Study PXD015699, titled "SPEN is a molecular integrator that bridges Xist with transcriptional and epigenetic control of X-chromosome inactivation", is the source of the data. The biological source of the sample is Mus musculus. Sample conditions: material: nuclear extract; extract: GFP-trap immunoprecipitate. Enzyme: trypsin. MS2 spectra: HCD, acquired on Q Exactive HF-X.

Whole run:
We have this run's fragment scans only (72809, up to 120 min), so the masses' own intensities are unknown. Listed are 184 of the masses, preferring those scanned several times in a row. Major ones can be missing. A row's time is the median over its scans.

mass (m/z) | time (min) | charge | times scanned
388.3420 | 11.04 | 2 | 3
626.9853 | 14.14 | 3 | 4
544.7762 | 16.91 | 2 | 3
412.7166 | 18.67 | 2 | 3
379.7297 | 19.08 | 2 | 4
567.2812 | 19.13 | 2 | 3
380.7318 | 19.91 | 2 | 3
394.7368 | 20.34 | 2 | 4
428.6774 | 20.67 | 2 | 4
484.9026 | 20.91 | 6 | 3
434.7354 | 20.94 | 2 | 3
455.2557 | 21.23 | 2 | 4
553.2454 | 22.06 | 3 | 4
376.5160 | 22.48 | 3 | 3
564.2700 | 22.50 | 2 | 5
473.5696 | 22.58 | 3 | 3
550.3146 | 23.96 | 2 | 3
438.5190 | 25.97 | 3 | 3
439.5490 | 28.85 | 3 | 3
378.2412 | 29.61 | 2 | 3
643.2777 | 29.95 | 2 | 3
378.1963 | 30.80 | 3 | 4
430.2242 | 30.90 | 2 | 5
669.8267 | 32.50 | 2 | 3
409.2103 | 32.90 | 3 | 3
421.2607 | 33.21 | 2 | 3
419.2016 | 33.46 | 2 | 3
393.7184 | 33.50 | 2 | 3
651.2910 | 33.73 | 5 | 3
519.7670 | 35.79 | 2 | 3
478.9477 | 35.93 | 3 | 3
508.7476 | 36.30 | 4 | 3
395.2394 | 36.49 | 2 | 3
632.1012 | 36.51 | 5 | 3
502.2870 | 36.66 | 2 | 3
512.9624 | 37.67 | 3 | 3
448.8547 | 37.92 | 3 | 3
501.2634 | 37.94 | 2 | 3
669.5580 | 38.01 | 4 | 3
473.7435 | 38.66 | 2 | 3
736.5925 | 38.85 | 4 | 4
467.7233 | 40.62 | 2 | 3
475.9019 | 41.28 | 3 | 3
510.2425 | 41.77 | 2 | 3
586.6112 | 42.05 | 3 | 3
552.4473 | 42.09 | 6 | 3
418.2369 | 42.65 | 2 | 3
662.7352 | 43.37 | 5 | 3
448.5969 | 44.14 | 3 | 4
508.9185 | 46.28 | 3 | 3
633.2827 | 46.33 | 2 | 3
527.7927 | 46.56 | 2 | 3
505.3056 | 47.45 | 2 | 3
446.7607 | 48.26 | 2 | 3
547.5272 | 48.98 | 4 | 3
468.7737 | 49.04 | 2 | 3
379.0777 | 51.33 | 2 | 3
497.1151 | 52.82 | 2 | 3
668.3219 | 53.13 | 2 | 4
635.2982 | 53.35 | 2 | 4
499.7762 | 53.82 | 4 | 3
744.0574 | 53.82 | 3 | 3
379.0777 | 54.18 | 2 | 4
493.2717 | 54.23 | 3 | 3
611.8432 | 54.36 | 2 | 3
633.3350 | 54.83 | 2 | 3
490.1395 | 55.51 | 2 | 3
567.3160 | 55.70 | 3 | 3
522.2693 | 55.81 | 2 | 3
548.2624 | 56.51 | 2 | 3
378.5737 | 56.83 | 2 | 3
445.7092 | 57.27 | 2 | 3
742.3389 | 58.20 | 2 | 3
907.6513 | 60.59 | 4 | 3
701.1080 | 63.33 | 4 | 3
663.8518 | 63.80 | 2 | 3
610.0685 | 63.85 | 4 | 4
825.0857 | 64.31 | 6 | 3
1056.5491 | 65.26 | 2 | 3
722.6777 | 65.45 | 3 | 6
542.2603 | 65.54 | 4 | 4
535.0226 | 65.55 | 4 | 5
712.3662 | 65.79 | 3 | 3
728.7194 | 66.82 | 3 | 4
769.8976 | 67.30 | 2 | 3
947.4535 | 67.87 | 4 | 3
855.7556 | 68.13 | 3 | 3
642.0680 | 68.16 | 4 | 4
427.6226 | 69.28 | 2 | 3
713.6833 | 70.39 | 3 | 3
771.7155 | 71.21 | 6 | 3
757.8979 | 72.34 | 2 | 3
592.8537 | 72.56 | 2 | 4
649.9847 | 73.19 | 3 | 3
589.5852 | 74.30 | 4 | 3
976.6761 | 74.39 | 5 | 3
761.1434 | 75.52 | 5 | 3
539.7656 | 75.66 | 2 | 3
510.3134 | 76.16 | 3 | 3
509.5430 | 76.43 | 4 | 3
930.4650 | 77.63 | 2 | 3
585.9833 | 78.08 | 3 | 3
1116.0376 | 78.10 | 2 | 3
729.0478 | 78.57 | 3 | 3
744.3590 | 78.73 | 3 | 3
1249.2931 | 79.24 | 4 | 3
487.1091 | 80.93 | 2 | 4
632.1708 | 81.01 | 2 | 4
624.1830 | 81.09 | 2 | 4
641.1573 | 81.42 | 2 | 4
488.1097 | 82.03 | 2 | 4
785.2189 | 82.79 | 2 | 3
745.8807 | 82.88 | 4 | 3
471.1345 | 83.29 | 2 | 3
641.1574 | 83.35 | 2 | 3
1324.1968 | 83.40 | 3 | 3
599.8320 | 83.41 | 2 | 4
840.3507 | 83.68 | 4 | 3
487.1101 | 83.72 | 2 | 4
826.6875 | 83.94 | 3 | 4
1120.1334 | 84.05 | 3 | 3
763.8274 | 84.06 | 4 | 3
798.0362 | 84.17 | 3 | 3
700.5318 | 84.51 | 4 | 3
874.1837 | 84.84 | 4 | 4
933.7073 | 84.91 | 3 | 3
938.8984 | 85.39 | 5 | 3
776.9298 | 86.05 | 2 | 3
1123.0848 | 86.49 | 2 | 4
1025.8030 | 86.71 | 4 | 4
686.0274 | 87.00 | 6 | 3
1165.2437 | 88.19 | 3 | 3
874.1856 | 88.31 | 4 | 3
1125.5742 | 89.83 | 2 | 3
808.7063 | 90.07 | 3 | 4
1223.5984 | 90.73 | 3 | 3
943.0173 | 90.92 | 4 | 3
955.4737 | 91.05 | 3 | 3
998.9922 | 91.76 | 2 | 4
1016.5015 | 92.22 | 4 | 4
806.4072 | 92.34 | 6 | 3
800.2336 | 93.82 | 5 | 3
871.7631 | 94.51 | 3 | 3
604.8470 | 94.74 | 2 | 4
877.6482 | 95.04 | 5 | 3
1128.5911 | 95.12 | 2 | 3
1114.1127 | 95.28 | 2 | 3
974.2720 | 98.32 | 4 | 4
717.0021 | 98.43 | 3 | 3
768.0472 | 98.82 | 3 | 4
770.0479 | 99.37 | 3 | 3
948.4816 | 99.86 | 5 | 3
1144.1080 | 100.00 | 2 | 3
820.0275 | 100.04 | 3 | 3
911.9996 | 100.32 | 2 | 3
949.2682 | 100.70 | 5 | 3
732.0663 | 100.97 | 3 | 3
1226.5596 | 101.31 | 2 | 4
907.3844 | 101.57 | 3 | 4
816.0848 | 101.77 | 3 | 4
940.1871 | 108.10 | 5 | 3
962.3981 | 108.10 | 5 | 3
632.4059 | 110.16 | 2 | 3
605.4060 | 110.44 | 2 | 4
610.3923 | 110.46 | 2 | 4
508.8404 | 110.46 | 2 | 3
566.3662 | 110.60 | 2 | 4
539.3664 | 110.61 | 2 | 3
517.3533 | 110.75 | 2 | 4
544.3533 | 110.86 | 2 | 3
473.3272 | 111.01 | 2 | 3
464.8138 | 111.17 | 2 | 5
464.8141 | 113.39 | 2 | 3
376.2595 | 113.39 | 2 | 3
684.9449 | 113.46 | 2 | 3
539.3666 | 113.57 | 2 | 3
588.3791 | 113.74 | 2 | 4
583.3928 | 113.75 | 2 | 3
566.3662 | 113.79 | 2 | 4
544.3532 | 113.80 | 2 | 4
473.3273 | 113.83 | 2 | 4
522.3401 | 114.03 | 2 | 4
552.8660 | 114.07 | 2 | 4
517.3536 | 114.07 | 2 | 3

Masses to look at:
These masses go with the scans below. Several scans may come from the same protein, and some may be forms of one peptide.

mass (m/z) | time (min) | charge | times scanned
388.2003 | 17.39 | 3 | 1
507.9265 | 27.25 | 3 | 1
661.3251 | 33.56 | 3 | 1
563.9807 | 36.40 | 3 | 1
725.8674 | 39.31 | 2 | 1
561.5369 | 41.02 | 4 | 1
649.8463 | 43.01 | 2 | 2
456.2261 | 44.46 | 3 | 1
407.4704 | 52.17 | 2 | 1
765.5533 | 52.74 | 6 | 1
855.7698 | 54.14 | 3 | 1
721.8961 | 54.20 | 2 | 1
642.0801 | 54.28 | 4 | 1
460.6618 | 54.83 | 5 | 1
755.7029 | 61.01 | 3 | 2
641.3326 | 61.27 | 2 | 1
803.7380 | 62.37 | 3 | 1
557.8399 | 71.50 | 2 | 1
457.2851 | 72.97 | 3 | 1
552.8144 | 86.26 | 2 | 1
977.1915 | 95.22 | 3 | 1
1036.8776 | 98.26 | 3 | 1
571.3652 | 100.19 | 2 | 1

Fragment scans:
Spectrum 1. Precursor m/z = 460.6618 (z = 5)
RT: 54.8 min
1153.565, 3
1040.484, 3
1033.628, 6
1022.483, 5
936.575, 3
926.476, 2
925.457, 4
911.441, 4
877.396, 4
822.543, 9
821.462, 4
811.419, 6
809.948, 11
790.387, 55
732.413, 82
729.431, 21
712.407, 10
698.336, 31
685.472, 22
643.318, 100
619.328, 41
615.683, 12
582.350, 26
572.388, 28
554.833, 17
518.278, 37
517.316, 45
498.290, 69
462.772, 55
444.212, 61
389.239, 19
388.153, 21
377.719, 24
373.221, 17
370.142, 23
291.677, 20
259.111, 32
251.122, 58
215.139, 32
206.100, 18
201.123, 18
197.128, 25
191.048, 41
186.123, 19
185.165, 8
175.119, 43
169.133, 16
Leading candidate: LENVPKEDLDLPNHLVGLKR [high, 90%]
Source protein: DNA polymerase epsilon catalytic subunit A (Pole, Q9WVF7)
Identified fragments:
y(9)^2	517.316
y(1)	175.119
a(2)	215.139
y(5)	572.388
y(6)	685.472
y(14)^2	809.948
y(9)	1033.628
b(8)	925.457
b(10)	1153.565
y(8)	936.575

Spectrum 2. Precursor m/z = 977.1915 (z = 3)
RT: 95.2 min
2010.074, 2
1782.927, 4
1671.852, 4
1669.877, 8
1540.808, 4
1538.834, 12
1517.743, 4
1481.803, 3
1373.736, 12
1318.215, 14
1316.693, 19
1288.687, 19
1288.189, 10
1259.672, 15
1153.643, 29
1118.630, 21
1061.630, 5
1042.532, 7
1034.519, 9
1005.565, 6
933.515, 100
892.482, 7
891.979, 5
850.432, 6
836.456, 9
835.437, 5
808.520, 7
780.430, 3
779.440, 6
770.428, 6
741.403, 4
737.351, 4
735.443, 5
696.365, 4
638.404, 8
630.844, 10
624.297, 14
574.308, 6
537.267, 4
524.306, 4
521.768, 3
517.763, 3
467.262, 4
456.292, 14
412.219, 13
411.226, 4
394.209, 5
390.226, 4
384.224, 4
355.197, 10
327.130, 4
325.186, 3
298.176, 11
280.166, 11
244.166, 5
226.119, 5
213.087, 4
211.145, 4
Leading candidate: SPLGGPDPAELLLMGSYLGKPGPPEPALR [very high, 99%]
Source protein: Nuclear envelope pore membrane protein POM 121 (Pom121, Q8K3Z9)
Identified fragments:
y(9)	933.515
y(22)^2	1153.643
y(11)	1118.630
y(26)^2	1316.693
y(25)^2 iso1	1288.687
y(24)^2	1259.672
b(7)	624.297
y(4)	456.292
b(5)	412.219
b(14)-H2O	1373.736
y(15)	1538.834
b(3)	298.176
b(3)-H2O	280.166
y(25)^2	1288.189
b(4)	355.197
b(11)	1034.519
y(8)	836.456
y(16)	1669.877
y(17)^2 iso1	892.482
y(7)	779.440
b(5)-H2O	394.209
y(16)^2	835.437
y(17)^2	891.979
b(16)-H2O	1517.743
y(17)	1782.927
int. PL	211.145
int. PAEL	411.226
int. PLGGPD	537.267
a(5)	384.224
int. PD	213.087
y(14)^2	741.403
y(9)^2	467.262
int. GGPD	327.130
int. PAELL	524.306
y(7)^2	390.226
int. PLGG	325.186
y(14)	1481.803

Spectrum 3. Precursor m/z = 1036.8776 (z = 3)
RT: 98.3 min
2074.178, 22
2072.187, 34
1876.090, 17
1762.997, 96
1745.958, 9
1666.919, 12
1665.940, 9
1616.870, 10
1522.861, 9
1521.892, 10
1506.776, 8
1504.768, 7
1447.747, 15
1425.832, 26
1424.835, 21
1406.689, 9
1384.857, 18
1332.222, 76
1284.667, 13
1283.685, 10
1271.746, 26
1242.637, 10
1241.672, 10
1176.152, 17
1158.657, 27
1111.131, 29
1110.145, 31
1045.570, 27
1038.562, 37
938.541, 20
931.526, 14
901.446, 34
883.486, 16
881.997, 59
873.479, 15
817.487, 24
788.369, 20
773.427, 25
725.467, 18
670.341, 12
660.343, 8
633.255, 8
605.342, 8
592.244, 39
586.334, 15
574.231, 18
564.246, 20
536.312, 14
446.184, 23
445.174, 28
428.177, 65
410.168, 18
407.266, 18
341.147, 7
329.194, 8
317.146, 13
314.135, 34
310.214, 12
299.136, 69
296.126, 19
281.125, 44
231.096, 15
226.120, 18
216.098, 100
Leading candidate: NTTEPSEMFPVLPGSHLLLNNPALEFIK [very high, 99%]
Source protein: DNA polymerase epsilon catalytic subunit A (Pole, Q9WVF7)
Identified fragments:
b(2)	216.098
y(16)	1762.997
y(24)^2	1332.222
b(3)-H2O	299.136
b(4)-H2O	428.177
y(16)^2	881.997
int. PSEMF	592.244
y(19)	2072.187
int. EPS	314.135
y(20)^2	1110.145
int. PSEM	445.174
y(10)	1158.657
y(9)	1045.570
y(11)	1271.746
y(7)	817.487
b(4)	446.184
y(17)^2	938.541
int. EPS-H2O	296.126
y(3)	407.266
y(17)	1876.090
y(16)-NH3^2	873.479
int. TE	231.096
y(8)	931.526
y(4)	536.312
b(3)	317.146
int. PVL	310.214
y(23)^2	1283.685
y(13)	1521.892
y(16)-NH3	1745.958
y(15)	1665.940
int. PGSHLL	605.342

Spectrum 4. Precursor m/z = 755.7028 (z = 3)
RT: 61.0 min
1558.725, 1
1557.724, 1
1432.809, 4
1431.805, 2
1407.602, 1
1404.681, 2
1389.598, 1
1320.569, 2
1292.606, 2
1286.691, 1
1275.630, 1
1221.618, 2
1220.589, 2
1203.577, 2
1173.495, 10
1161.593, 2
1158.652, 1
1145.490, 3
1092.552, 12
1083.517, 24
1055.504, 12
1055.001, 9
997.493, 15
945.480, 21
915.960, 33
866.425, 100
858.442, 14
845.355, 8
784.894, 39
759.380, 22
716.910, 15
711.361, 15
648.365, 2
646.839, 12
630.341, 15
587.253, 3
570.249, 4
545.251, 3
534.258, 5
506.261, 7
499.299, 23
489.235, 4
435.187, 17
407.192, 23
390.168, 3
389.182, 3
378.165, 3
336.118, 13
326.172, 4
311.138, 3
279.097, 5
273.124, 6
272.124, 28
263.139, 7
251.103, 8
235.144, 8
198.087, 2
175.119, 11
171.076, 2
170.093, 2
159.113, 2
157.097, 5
Leading candidate: VGDYVYFENSSSNPYLVRR [very high, 99%]
Source protein: Metastasis-associated protein MTA2 (Mta2, Q9R190)
Identified fragments:
y(14)^2	866.425
y(13)^2	784.894
y(15)^2	915.960
b(3)	272.124
y(18)^2	1083.517
a(4)	407.192
b(4)	435.187
y(16)^2	997.493
y(12)^2	711.361
int. GDY	336.118
y(17)^2 iso1	1055.504
y(11)^2	646.839
y(1)	175.119
y(17)^2	1055.001
int. YV-CO	235.144
int. DY-CO	251.103
int. YV	263.139
a(5)	506.261
b(2)	157.097
int. DY	279.097
b(5)	534.258
int. YF	311.138
int. DYV	378.165
y(10)-NH3	1161.593
y(12)-NH3	1404.681

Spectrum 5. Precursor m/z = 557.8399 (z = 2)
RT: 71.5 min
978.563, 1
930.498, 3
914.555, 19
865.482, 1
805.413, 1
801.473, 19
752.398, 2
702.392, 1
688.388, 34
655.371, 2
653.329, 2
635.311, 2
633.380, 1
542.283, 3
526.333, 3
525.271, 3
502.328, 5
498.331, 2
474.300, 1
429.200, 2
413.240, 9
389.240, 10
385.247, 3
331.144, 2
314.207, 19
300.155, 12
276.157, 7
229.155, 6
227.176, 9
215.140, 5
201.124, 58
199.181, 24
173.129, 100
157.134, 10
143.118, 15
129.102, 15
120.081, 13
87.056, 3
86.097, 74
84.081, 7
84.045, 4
Leading candidate: SILIGEILEK [very high, 99%]
Source protein: mRNA cap guanine-N(7) methyltransferase (Rnmt, Q9D0L8)
Identified fragments:
a(2)	173.129
imm L/I	86.097
b(2)	201.124
y(6)	688.388
int. IL-CO	199.181
y(8)	914.555
b(3)	314.207
y(7)	801.473
y(1)-H2O	129.102
int. IGE	300.155
y(3)	389.240
int. LIGE	413.240
int. IL	227.176
y(2)	276.157
imm K-NH3	84.081
y(4)	502.328
imm E-H2O	84.045

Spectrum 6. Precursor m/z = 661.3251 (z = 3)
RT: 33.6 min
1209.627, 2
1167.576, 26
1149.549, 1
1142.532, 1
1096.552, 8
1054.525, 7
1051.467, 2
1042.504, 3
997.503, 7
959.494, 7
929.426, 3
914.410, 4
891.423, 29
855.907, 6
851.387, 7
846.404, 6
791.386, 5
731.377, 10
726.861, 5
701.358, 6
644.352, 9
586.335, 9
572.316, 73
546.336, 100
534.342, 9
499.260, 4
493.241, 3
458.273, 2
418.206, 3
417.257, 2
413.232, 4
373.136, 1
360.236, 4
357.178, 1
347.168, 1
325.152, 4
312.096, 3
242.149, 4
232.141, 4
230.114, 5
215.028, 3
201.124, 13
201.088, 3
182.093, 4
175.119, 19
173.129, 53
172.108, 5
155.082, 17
Leading candidate: TVAEEDQLHLDGQENKR [very high, 99%]
Source protein: Nuclear envelope pore membrane protein POM 121 (Pom121, Q8K3Z9)
Identified fragments:
a(2)	173.129
y(15)^2	891.423
y(1)	175.119
b(2)	201.124
y(6)	731.377
y(9)	1096.552
y(8)	959.494
y(7)	846.404
y(14)^2	855.907
y(13)^2	791.386
y(12)^2	726.861
y(3)	417.257
y(10)	1209.627
int. DQL	357.178
int. EDQ	373.136

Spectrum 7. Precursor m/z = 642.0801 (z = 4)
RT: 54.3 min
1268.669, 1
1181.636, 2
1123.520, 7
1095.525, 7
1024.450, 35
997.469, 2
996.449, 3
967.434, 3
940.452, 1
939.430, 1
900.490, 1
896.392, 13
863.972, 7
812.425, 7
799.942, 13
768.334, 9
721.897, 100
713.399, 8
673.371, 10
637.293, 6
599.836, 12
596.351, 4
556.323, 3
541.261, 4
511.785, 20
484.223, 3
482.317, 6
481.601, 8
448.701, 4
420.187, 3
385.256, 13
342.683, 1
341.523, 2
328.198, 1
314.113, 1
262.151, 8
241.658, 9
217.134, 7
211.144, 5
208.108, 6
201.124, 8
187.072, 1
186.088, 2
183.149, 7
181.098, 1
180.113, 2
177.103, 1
Leading candidate: RSYETMAGAGVPFSANGRPLASGIR [high, 90%]
Source protein: Metastasis-associated protein MTA2 (Mta2, Q9R190)
Identified fragments:
y(14)^2	721.897
b(10)	1024.450
b(8)	896.392
y(16)^2	799.942
y(12)^2	599.836
y(13)^2	673.371
b(6)	768.334
y(14)^3	481.601
a(11)	1095.525
int. PL-CO	183.149
y(18)^2	863.972
b(11)	1123.520
b(5)	637.293
int. PL	211.144
b(8)^2	448.701
b(9)^2	484.223
b(9)	967.434
y(11)^2	556.323
b(7)^2	420.187
y(12)-NH3	1181.636
int. AN	186.088
a(9)	939.430
y(3)-NH3	328.198

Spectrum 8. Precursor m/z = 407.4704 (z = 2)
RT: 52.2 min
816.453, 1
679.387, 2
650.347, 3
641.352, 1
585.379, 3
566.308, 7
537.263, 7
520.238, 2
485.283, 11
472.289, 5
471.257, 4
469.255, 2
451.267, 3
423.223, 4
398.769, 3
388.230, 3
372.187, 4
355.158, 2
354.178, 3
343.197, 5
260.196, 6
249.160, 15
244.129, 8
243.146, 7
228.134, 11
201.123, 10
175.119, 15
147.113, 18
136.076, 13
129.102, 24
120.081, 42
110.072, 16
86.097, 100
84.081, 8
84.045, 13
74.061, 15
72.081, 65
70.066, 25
Leading candidate: no peptide assigned

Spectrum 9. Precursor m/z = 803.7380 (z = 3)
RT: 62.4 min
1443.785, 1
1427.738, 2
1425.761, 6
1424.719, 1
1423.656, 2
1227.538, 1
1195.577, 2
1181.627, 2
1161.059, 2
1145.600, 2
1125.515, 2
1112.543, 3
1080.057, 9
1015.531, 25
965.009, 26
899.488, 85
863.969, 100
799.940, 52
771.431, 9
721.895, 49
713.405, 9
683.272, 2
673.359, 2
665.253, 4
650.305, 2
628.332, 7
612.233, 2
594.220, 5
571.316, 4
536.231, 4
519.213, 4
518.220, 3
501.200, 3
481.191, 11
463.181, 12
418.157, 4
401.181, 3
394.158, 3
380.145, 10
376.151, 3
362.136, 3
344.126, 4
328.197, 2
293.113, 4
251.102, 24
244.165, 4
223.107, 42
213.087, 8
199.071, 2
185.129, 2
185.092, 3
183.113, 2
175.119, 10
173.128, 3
Against scan 7, this peptide measures about 156.10 Da lighter. Recurring here: scan 7's y(14)^2, y(16)^2 and y(18)^2. Shifted by that mass: that scan's b(5) to 481.191 (b(4) here), b(6) to 612.233 (b(5) here).
Leading candidate: SYETMAGAGVPFSANGRPLASGIR [high, 90%]
Source protein: Metastasis-associated protein MTA2 (Mta2, Q9R190)
Identified fragments:
y(18)^2	863.969
y(19)^2	899.488
y(16)^2	799.940
y(14)^2	721.895
a(2)	223.107
y(20)^2	965.009
y(21)^2	1015.531
b(2)	251.102
b(4)-H2O	463.181
b(4)	481.191
y(1)	175.119
b(3)	380.145
y(22)^2	1080.057
y(15)^2	771.431
y(14)-NH3	1425.761
b(5)-H2O	594.220
int. YE	293.113
b(6)-H2O	665.253
int. YET	394.158
b(3)-H2O	362.136
int. YET-H2O	376.151
y(3)-NH3	328.197
int. LA	185.129
y(12)-NH3	1181.627
b(5)	612.233
b(6)	683.272

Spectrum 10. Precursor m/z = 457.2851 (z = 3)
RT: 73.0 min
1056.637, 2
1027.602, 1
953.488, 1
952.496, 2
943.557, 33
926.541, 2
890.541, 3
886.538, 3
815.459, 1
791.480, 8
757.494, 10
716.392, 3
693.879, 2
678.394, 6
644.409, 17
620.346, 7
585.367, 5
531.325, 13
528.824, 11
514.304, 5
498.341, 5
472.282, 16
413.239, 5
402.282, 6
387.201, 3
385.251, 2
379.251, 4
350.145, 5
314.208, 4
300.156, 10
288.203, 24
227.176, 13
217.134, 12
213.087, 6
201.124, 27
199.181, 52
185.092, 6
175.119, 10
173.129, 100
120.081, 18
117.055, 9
Against scan 5, the neutral mass is about 255.17 Da heavier. Shared peaks include that scan's b(2) and b(3). Moved by the same mass: that scan's y(2) to 531.325 (y(4) here), y(3) to 644.409 (y(5) here), y(4) to 757.494 (y(6) here), y(6) to 943.557 (y(8) here), y(7) to 1056.637 (y(9) here).
Leading candidate: SILIGEILEKVR [very high, 99%]
Source protein: mRNA cap guanine-N(7) methyltransferase (Rnmt, Q9D0L8)
Identified fragments:
a(2)	173.129
y(8)	943.557
b(2)	201.124
y(5)	644.409
y(8)^2	472.282
y(4)	531.325
y(9)^2	528.824
y(1)	175.119
int. IGE	300.156
y(6)	757.494
y(3)	402.282
y(10)^2	585.367
int. LIGE	413.239
y(4)-NH3	514.304
b(3)	314.208
y(6)^2	379.251
y(7)	886.538
y(9)	1056.637
Likely co-fragmented peptide: LLDPFPDHVIFKDLR [z=4] - b(2) 227.176, y(2) 288.203, y(5) 678.394, y(6) 791.480, y(7) 890.541, y(8) 1027.602

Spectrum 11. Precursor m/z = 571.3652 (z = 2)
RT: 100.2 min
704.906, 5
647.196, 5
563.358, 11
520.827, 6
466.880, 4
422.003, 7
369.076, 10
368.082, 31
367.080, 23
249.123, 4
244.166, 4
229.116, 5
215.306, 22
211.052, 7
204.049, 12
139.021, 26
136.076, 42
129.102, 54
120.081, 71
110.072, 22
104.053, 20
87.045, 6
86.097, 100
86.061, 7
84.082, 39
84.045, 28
Leading candidate: not identified

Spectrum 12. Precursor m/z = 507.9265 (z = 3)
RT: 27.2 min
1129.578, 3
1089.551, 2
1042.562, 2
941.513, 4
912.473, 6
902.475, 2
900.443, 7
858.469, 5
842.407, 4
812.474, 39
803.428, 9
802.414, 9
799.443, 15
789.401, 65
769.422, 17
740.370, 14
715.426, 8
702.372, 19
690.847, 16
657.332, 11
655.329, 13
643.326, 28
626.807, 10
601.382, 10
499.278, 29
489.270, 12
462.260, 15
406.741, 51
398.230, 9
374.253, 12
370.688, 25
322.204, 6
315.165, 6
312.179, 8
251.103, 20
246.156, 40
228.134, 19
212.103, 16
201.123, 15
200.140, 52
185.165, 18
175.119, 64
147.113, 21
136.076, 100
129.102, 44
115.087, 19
Leading candidate: QTYSTEPNNLKAR [very high, 99%]
Source protein: Large ribosomal subunit protein eL28 (Rpl28, P41105)
Identified fragments:
imm Y	136.076
y(1)	175.119
int. KA	200.140
y(7)^2	406.741
y(2)	246.156
y(7)	812.474
int. YS	251.103
int. NL	228.134
b(2)-H2O	212.103
y(8)-H2O^2	462.260
y(3)	374.253
y(5)	601.382
y(7)-NH3^2	398.230
y(6)	715.426
y(8)	941.513
y(10)	1129.578
y(9)	1042.562

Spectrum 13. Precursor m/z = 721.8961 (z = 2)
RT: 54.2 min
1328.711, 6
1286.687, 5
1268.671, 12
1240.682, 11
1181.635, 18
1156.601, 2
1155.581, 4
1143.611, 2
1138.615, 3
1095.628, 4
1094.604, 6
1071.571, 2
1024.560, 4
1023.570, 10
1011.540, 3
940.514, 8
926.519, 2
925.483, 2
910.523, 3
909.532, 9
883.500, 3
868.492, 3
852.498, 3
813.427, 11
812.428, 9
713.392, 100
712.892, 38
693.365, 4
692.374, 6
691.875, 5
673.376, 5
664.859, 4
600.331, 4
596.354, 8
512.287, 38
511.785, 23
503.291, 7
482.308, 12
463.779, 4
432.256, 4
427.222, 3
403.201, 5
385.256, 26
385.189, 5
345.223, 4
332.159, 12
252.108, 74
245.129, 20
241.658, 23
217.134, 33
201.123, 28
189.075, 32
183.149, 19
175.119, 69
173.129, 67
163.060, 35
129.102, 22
Leading candidate: PFSANGRPLASGIR [very high, 99%]
Source protein: Metastasis-associated protein MTA2 (Mta2, Q9R190)
Identified fragments:
prec-NH3^2	713.392
y(1)	175.119
prec-H2O^2	712.892
y(10)-NH3^2	512.287
a(2)	217.134
b(2)	245.129
y(12)-NH3	1181.635
b(3)	332.159
b(13)	1268.671
a(13)	1240.682
y(10)-NH3	1023.570
y(9)-NH3	909.532
b(9)	940.514
y(5)	503.291
y(13)-NH3	1328.711
y(11)-NH3	1094.604
y(13)^2	673.376
b(4)-H2O	385.189
b(4)	403.201
y(3)	345.223
b(12)	1155.581
y(9)^2	463.779
y(13)-NH3^2	664.859
y(4)	432.256
b(10)	1011.540
y(8)-NH3	852.498

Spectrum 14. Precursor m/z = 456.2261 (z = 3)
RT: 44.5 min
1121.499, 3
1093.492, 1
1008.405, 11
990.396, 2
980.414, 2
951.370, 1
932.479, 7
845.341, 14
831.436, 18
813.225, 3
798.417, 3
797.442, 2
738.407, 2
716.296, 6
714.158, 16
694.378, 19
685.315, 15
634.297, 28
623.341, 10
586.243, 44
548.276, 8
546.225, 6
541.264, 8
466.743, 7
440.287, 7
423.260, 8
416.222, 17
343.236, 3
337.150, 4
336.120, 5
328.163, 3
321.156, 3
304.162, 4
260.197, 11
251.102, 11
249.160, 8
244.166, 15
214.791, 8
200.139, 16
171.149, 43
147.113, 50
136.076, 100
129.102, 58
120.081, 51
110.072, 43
Leading candidate: VGDYTHAAEYLK [very high, 99%]
Source protein: mRNA cap guanine-N(7) methyltransferase (Rnmt, Q9D0L8)
Identified fragments:
imm Y	136.076
a(2)	129.102
y(1)	147.113
imm H	110.072
y(11)^2	634.297
y(6)	694.378
y(7)	831.436
y(7)^2	416.222
y(2)	260.197
y(5)	623.341
y(9)^2	548.276
y(3)	423.260
y(8)^2	466.743
y(8)	932.479
int. GDY	336.120
b(6)^2	337.150

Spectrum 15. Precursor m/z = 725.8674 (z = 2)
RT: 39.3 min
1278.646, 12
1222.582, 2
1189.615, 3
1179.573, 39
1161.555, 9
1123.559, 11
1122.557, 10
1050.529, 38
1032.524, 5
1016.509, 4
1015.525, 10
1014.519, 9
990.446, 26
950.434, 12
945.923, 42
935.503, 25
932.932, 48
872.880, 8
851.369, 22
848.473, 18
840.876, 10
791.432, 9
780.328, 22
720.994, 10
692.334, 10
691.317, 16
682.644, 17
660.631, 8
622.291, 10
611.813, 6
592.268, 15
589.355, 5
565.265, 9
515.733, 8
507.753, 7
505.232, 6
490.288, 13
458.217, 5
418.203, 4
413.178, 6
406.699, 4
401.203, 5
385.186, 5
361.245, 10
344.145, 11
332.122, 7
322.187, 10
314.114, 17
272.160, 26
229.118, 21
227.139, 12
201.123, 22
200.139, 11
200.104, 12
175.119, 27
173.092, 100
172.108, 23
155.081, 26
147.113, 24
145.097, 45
Leading candidate: TAVEDSGTTVETIK [very high, 99%]
Source protein: E3 ubiquitin-protein ligase BRE1A (Rnf20, Q5DTM8)
Identified fragments:
b(2)	173.092
a(2)	145.097
y(11)	1179.573
y(10)	1050.529
b(2)-H2O	155.081
b(3)	272.160
y(9)	935.503
y(1)	147.113
int. TV	201.123
int. VE	229.118
y(8)	848.473
y(4)	490.288
y(12)	1278.646
int. VED	344.145
y(3)	361.245
y(11)-H2O	1161.555
b(4)	401.203
y(10)-H2O	1032.524
y(5)	589.355

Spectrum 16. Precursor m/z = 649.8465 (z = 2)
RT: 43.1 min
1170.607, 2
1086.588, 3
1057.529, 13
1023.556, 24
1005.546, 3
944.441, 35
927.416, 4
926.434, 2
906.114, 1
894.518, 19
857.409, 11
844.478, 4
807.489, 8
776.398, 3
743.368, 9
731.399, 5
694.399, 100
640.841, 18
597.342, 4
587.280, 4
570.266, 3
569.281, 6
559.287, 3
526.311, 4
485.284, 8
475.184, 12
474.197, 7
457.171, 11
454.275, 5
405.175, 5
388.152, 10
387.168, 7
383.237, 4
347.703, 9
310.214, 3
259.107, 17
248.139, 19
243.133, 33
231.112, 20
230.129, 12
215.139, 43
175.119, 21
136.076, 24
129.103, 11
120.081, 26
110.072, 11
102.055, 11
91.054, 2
Leading candidate: QFESLPATHIR [very high, 99%]
Source protein: Metastasis-associated protein MTA2 (Mta2, Q9R190)
Identified fragments:
y(6)	694.399
imm F	120.081
y(9)	1023.556
y(1)	175.119
a(2)	248.139
y(8)	894.518
prec-H2O^2	640.841
b(2)-NH3	259.107
b(4)-NH3	475.184
imm H	110.072
b(8)-NH3	857.409
imm E	102.055
b(3)-NH3	388.152
y(6)^2	347.703
y(7)	807.489
b(4)-H2O	474.197
b(3)-H2O	387.168
b(3)	405.175
y(5)	597.342
y(4)	526.311
b(5)-H2O	587.280
y(9)-H2O	1005.546
y(10)	1170.607

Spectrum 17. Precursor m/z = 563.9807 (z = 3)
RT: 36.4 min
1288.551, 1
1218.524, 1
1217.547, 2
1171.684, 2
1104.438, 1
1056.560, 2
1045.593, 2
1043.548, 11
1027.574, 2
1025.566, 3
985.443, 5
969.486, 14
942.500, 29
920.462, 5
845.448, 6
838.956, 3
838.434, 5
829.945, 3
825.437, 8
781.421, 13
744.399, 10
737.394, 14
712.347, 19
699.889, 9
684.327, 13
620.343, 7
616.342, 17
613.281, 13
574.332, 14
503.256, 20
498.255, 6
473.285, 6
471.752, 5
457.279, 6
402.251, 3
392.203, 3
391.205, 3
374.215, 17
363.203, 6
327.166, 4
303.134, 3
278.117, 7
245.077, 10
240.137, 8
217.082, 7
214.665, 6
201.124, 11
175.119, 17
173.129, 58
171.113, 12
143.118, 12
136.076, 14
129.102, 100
Leading candidate: KYGGLKTPTQLEGAAR [very high, 99%]
Source protein: Metastasis-associated protein MTA2 (Mta2, Q9R190)
Identified fragments:
y(9)	942.500
y(5)	503.256
y(1)	175.119
y(6)	616.342
y(4)	374.215
imm Y	136.076
y(15)^2	781.421
y(10)	1043.548
y(7)	744.399
y(14)^2	699.889
y(8)	845.448
y(9)^2	471.752
int. PTQ	327.166

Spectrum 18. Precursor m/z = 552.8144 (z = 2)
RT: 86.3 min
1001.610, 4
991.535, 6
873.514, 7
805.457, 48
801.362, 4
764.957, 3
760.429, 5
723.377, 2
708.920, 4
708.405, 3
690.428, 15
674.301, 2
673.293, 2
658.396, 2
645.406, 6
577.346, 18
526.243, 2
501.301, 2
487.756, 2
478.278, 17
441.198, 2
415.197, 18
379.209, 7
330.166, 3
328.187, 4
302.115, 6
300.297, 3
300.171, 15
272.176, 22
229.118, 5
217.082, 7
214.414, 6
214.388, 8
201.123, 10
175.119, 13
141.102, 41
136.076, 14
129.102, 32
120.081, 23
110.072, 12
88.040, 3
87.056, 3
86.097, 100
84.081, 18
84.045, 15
Leading candidate: LWDLVVFGR [very high, 99%]
Source protein: Chromosome transmission fidelity protein 18 homolog (Chtf18, Q8BIW9)
Identified fragments:
imm L/I	86.097
y(7)	805.457
imm F	120.081
a(2)	272.176
b(3)	415.197
y(5)	577.346
y(4)	478.278
y(6)	690.428
b(2)	300.171
y(1)	175.119
int. DL-CO	201.123
y(3)	379.209
y(8)	991.535
int. WD	302.115
int. DL	229.118
int. DLV	328.187
imm D	88.040
b(6)-H2O	708.405
y(8)-NH3^2	487.756

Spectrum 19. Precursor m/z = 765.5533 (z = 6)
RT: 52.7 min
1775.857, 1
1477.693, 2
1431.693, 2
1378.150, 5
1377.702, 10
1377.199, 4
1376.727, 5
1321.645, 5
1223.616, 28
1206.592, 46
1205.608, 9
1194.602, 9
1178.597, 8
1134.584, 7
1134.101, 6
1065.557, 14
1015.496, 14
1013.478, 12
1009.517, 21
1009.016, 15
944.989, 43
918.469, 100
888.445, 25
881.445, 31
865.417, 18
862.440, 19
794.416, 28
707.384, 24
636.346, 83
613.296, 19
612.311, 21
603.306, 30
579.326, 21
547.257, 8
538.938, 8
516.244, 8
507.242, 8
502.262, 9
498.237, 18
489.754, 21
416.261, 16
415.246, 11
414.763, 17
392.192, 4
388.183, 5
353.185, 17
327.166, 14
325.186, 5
Leading candidate: not identified

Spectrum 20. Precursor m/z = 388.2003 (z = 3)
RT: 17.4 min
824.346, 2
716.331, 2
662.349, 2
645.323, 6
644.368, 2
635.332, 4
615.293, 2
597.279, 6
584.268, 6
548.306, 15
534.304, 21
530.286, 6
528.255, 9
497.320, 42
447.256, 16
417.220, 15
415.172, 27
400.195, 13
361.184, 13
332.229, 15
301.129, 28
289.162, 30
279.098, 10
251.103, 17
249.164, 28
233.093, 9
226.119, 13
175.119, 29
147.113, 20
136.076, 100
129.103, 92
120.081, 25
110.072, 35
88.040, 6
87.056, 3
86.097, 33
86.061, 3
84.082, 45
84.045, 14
Leading candidate: YHNLSTDGKK [very high, 99%]
Source protein: Developmental pluripotency-associated protein 2 (Dppa2, Q9CWH0)
Identified fragments:
imm Y	136.076
y(1)-H2O	129.103
imm K-NH3	84.082
imm H	110.072
imm L/I	86.097
b(2)	301.129
b(3)	415.172
y(1)	147.113
y(4)	447.256
y(3)	332.229
y(5)	548.306
b(4)	528.255
b(5)-H2O	597.279
y(5)-H2O	530.286
imm D	88.040
y(6)	635.332
imm N	87.056
b(5)	615.293
b(6)	716.331

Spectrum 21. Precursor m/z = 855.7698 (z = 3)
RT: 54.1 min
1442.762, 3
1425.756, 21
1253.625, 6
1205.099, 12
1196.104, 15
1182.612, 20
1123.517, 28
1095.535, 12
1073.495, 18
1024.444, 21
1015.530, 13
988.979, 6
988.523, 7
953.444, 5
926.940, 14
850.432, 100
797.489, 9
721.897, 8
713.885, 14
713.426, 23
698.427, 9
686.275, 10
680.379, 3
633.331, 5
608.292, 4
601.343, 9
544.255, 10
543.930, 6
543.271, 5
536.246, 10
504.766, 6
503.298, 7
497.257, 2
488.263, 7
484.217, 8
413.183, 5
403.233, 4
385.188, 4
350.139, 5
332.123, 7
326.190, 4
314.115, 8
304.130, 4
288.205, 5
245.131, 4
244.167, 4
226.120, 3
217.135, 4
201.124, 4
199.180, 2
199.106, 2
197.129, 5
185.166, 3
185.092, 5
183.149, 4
The same neutral mass as scan 7, at another charge and at about the same time. Recurring here: scan 7's b(9)^2, b(10), b(11) and y(14)^2.
Leading candidate: RSYETMAGAGVPFSANGRPLASGIR [high, 90%]
Source protein: Metastasis-associated protein MTA2 (Mta2, Q9R190)
Identified fragments:
b(11)	1123.517
y(7)	713.426
y(14)-NH3	1425.756
b(10)	1024.444
b(24)^2	1196.104
b(18)^2	926.940
y(21)^2	1015.530
y(24)^2	1205.099
b(4)	536.246
y(14)^2	721.897
b(9)^2	484.217
y(5)	503.298
y(2)	288.205
int. TMA	304.130
y(14)	1442.762

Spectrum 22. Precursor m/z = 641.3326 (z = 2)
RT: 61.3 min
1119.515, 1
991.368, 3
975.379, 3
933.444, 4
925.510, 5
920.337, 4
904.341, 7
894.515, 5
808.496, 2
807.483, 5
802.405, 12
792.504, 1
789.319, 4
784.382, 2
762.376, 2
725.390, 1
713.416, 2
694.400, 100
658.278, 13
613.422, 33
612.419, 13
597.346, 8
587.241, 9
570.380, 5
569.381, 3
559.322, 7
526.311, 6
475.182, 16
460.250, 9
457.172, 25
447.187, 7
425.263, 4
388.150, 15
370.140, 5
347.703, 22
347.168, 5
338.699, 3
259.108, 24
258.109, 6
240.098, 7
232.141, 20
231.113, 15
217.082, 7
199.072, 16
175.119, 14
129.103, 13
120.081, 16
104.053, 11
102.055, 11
Relative to scan 16, this peptide measures about 17.03 Da lighter. Recurring here: that scan's y(1), y(4), y(5), y(6), y(6)^2, y(7) and y(8). Moved by the same mass: that scan's b(3) to 388.150.
Leading candidate: (-17.03)-QFESLPATHIR [very high, 99%]
Source protein: Metastasis-associated protein MTA2 (Mta2, Q9R190)
Identified fragments:
y(6)	694.400
b(4)-H2O	457.172
b(2)	259.108
y(6)^2	347.703
int. ES-H2O	199.072
b(4)	475.182
imm F	120.081
a(2)	231.113
b(3)	388.150
y(1)	175.119
imm E	102.055
y(5)	597.346
int. ES	217.082
a(4)	447.187
y(4)	526.311
y(8)	894.515
b(3)-H2O	370.140
y(7)	807.483
y(3)	425.263
y(6)-H2O^2	338.699
Likely co-fragmented peptide: RDAEDAM(+15.99)DAMDGAVLDGR [z=3] - y(2) 232.141, y(3) 347.168, y(4) 460.250, y(5) 559.322, b(5) 587.241, b(6) 658.278, y(8) 802.405, b(8) 920.337, y(9) 933.444, y(11) 1119.515

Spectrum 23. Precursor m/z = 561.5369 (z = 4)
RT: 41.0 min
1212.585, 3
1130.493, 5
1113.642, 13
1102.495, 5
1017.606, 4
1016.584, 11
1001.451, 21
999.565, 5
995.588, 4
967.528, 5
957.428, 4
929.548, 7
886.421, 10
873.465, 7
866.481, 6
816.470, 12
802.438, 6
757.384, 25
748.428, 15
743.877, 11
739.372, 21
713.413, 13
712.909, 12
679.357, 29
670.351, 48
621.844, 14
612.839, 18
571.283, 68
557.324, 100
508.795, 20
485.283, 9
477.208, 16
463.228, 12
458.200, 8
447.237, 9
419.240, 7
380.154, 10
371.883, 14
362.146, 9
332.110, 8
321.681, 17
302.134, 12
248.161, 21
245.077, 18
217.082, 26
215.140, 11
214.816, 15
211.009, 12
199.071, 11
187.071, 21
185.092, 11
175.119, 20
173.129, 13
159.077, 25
Leading candidate: LERGDVSEDEPSLGRLNQTK [very high, 99%]
Source protein: mRNA cap guanine-N(7) methyltransferase (Rnmt, Q9D0L8)
Identified fragments:
y(10)^2	557.324
b(5)	571.283
b(6)	670.351
y(12)^2	679.357
int. SE	217.082
b(7)	757.384
b(7)-H2O	739.372
b(9)	1001.451
y(2)	248.161
y(9)^2	508.795
y(11)-H2O^2	612.839
int. ED	245.077
y(11)^2	621.844
y(10)^3	371.883
y(10)	1113.642
y(7)	816.470
int. DVS	302.134
y(13)^2	743.877
a(2)	215.140
int. SE-H2O	199.071
int. PS	185.092
y(9)	1016.584
b(8)	886.421
int. SED	332.110
int. ERGD	458.200
y(8)	929.548
y(9)-NH3	999.565
b(10)	1130.493
a(10)	1102.495

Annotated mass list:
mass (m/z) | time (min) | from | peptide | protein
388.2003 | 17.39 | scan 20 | YHNLSTDGKK | Dppa2
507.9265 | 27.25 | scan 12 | QTYSTEPNNLKAR | Rpl28
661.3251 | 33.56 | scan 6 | TVAEEDQLHLDGQENKR | Pom121
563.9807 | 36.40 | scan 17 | KYGGLKTPTQLEGAAR | Mta2
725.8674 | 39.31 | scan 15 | TAVEDSGTTVETIK | Rnf20
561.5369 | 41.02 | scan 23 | LERGDVSEDEPSLGRLNQTK | Rnmt
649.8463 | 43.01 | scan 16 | QFESLPATHIR | Mta2
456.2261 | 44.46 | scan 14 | VGDYTHAAEYLK | Rnmt
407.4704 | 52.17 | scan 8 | unlabelled | -
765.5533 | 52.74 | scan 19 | unlabelled | -
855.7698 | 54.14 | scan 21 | RSYETMAGAGVPFSANGRPLASGIR | Mta2
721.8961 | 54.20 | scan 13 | PFSANGRPLASGIR | Mta2
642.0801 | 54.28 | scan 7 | RSYETMAGAGVPFSANGRPLASGIR | Mta2
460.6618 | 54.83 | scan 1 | LENVPKEDLDLPNHLVGLKR | Pole
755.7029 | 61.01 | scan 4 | VGDYVYFENSSSNPYLVRR | Mta2
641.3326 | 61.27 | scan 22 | (-17.03)-QFESLPATHIR | Mta2
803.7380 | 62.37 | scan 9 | SYETMAGAGVPFSANGRPLASGIR | Mta2
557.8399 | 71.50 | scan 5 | SILIGEILEK | Rnmt
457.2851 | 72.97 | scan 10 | SILIGEILEKVR | Rnmt
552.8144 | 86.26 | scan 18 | LWDLVVFGR | Chtf18
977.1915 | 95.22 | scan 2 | SPLGGPDPAELLLMGSYLGKPGPPEPALR | Pom121
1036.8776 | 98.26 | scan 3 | NTTEPSEMFPVLPGSHLLLNNPALEFIK | Pole
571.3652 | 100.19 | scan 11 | unlabelled | -

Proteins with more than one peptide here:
- Scans 1 and 3: 2 peptides of DNA polymerase epsilon catalytic subunit A (Pole, Q9WVF7). These scans cover residues 131-150 and 2076-2103 of its 2283 residues.
- Scans 2 and 6: 2 peptides of Nuclear envelope pore membrane protein POM 121 (Pom121, Q8K3Z9). These scans cover residues 116-144 and 298-314 of its 1200 residues.
- Scans 4, 7, 9, 13, 16, 17, 21 and 22: 6 peptides of Metastasis-associated protein MTA2 (Mta2, Q9R190). These scans cover residues 8-26, 93-103, 400-415 and 560-584 of its 668 residues.
- Scans 5, 10, 14 and 23: 4 peptides of mRNA cap guanine-N(7) methyltransferase (Rnmt, Q9D0L8). These scans cover residues 94-113, 170-181 and 423-434 of its 465 residues.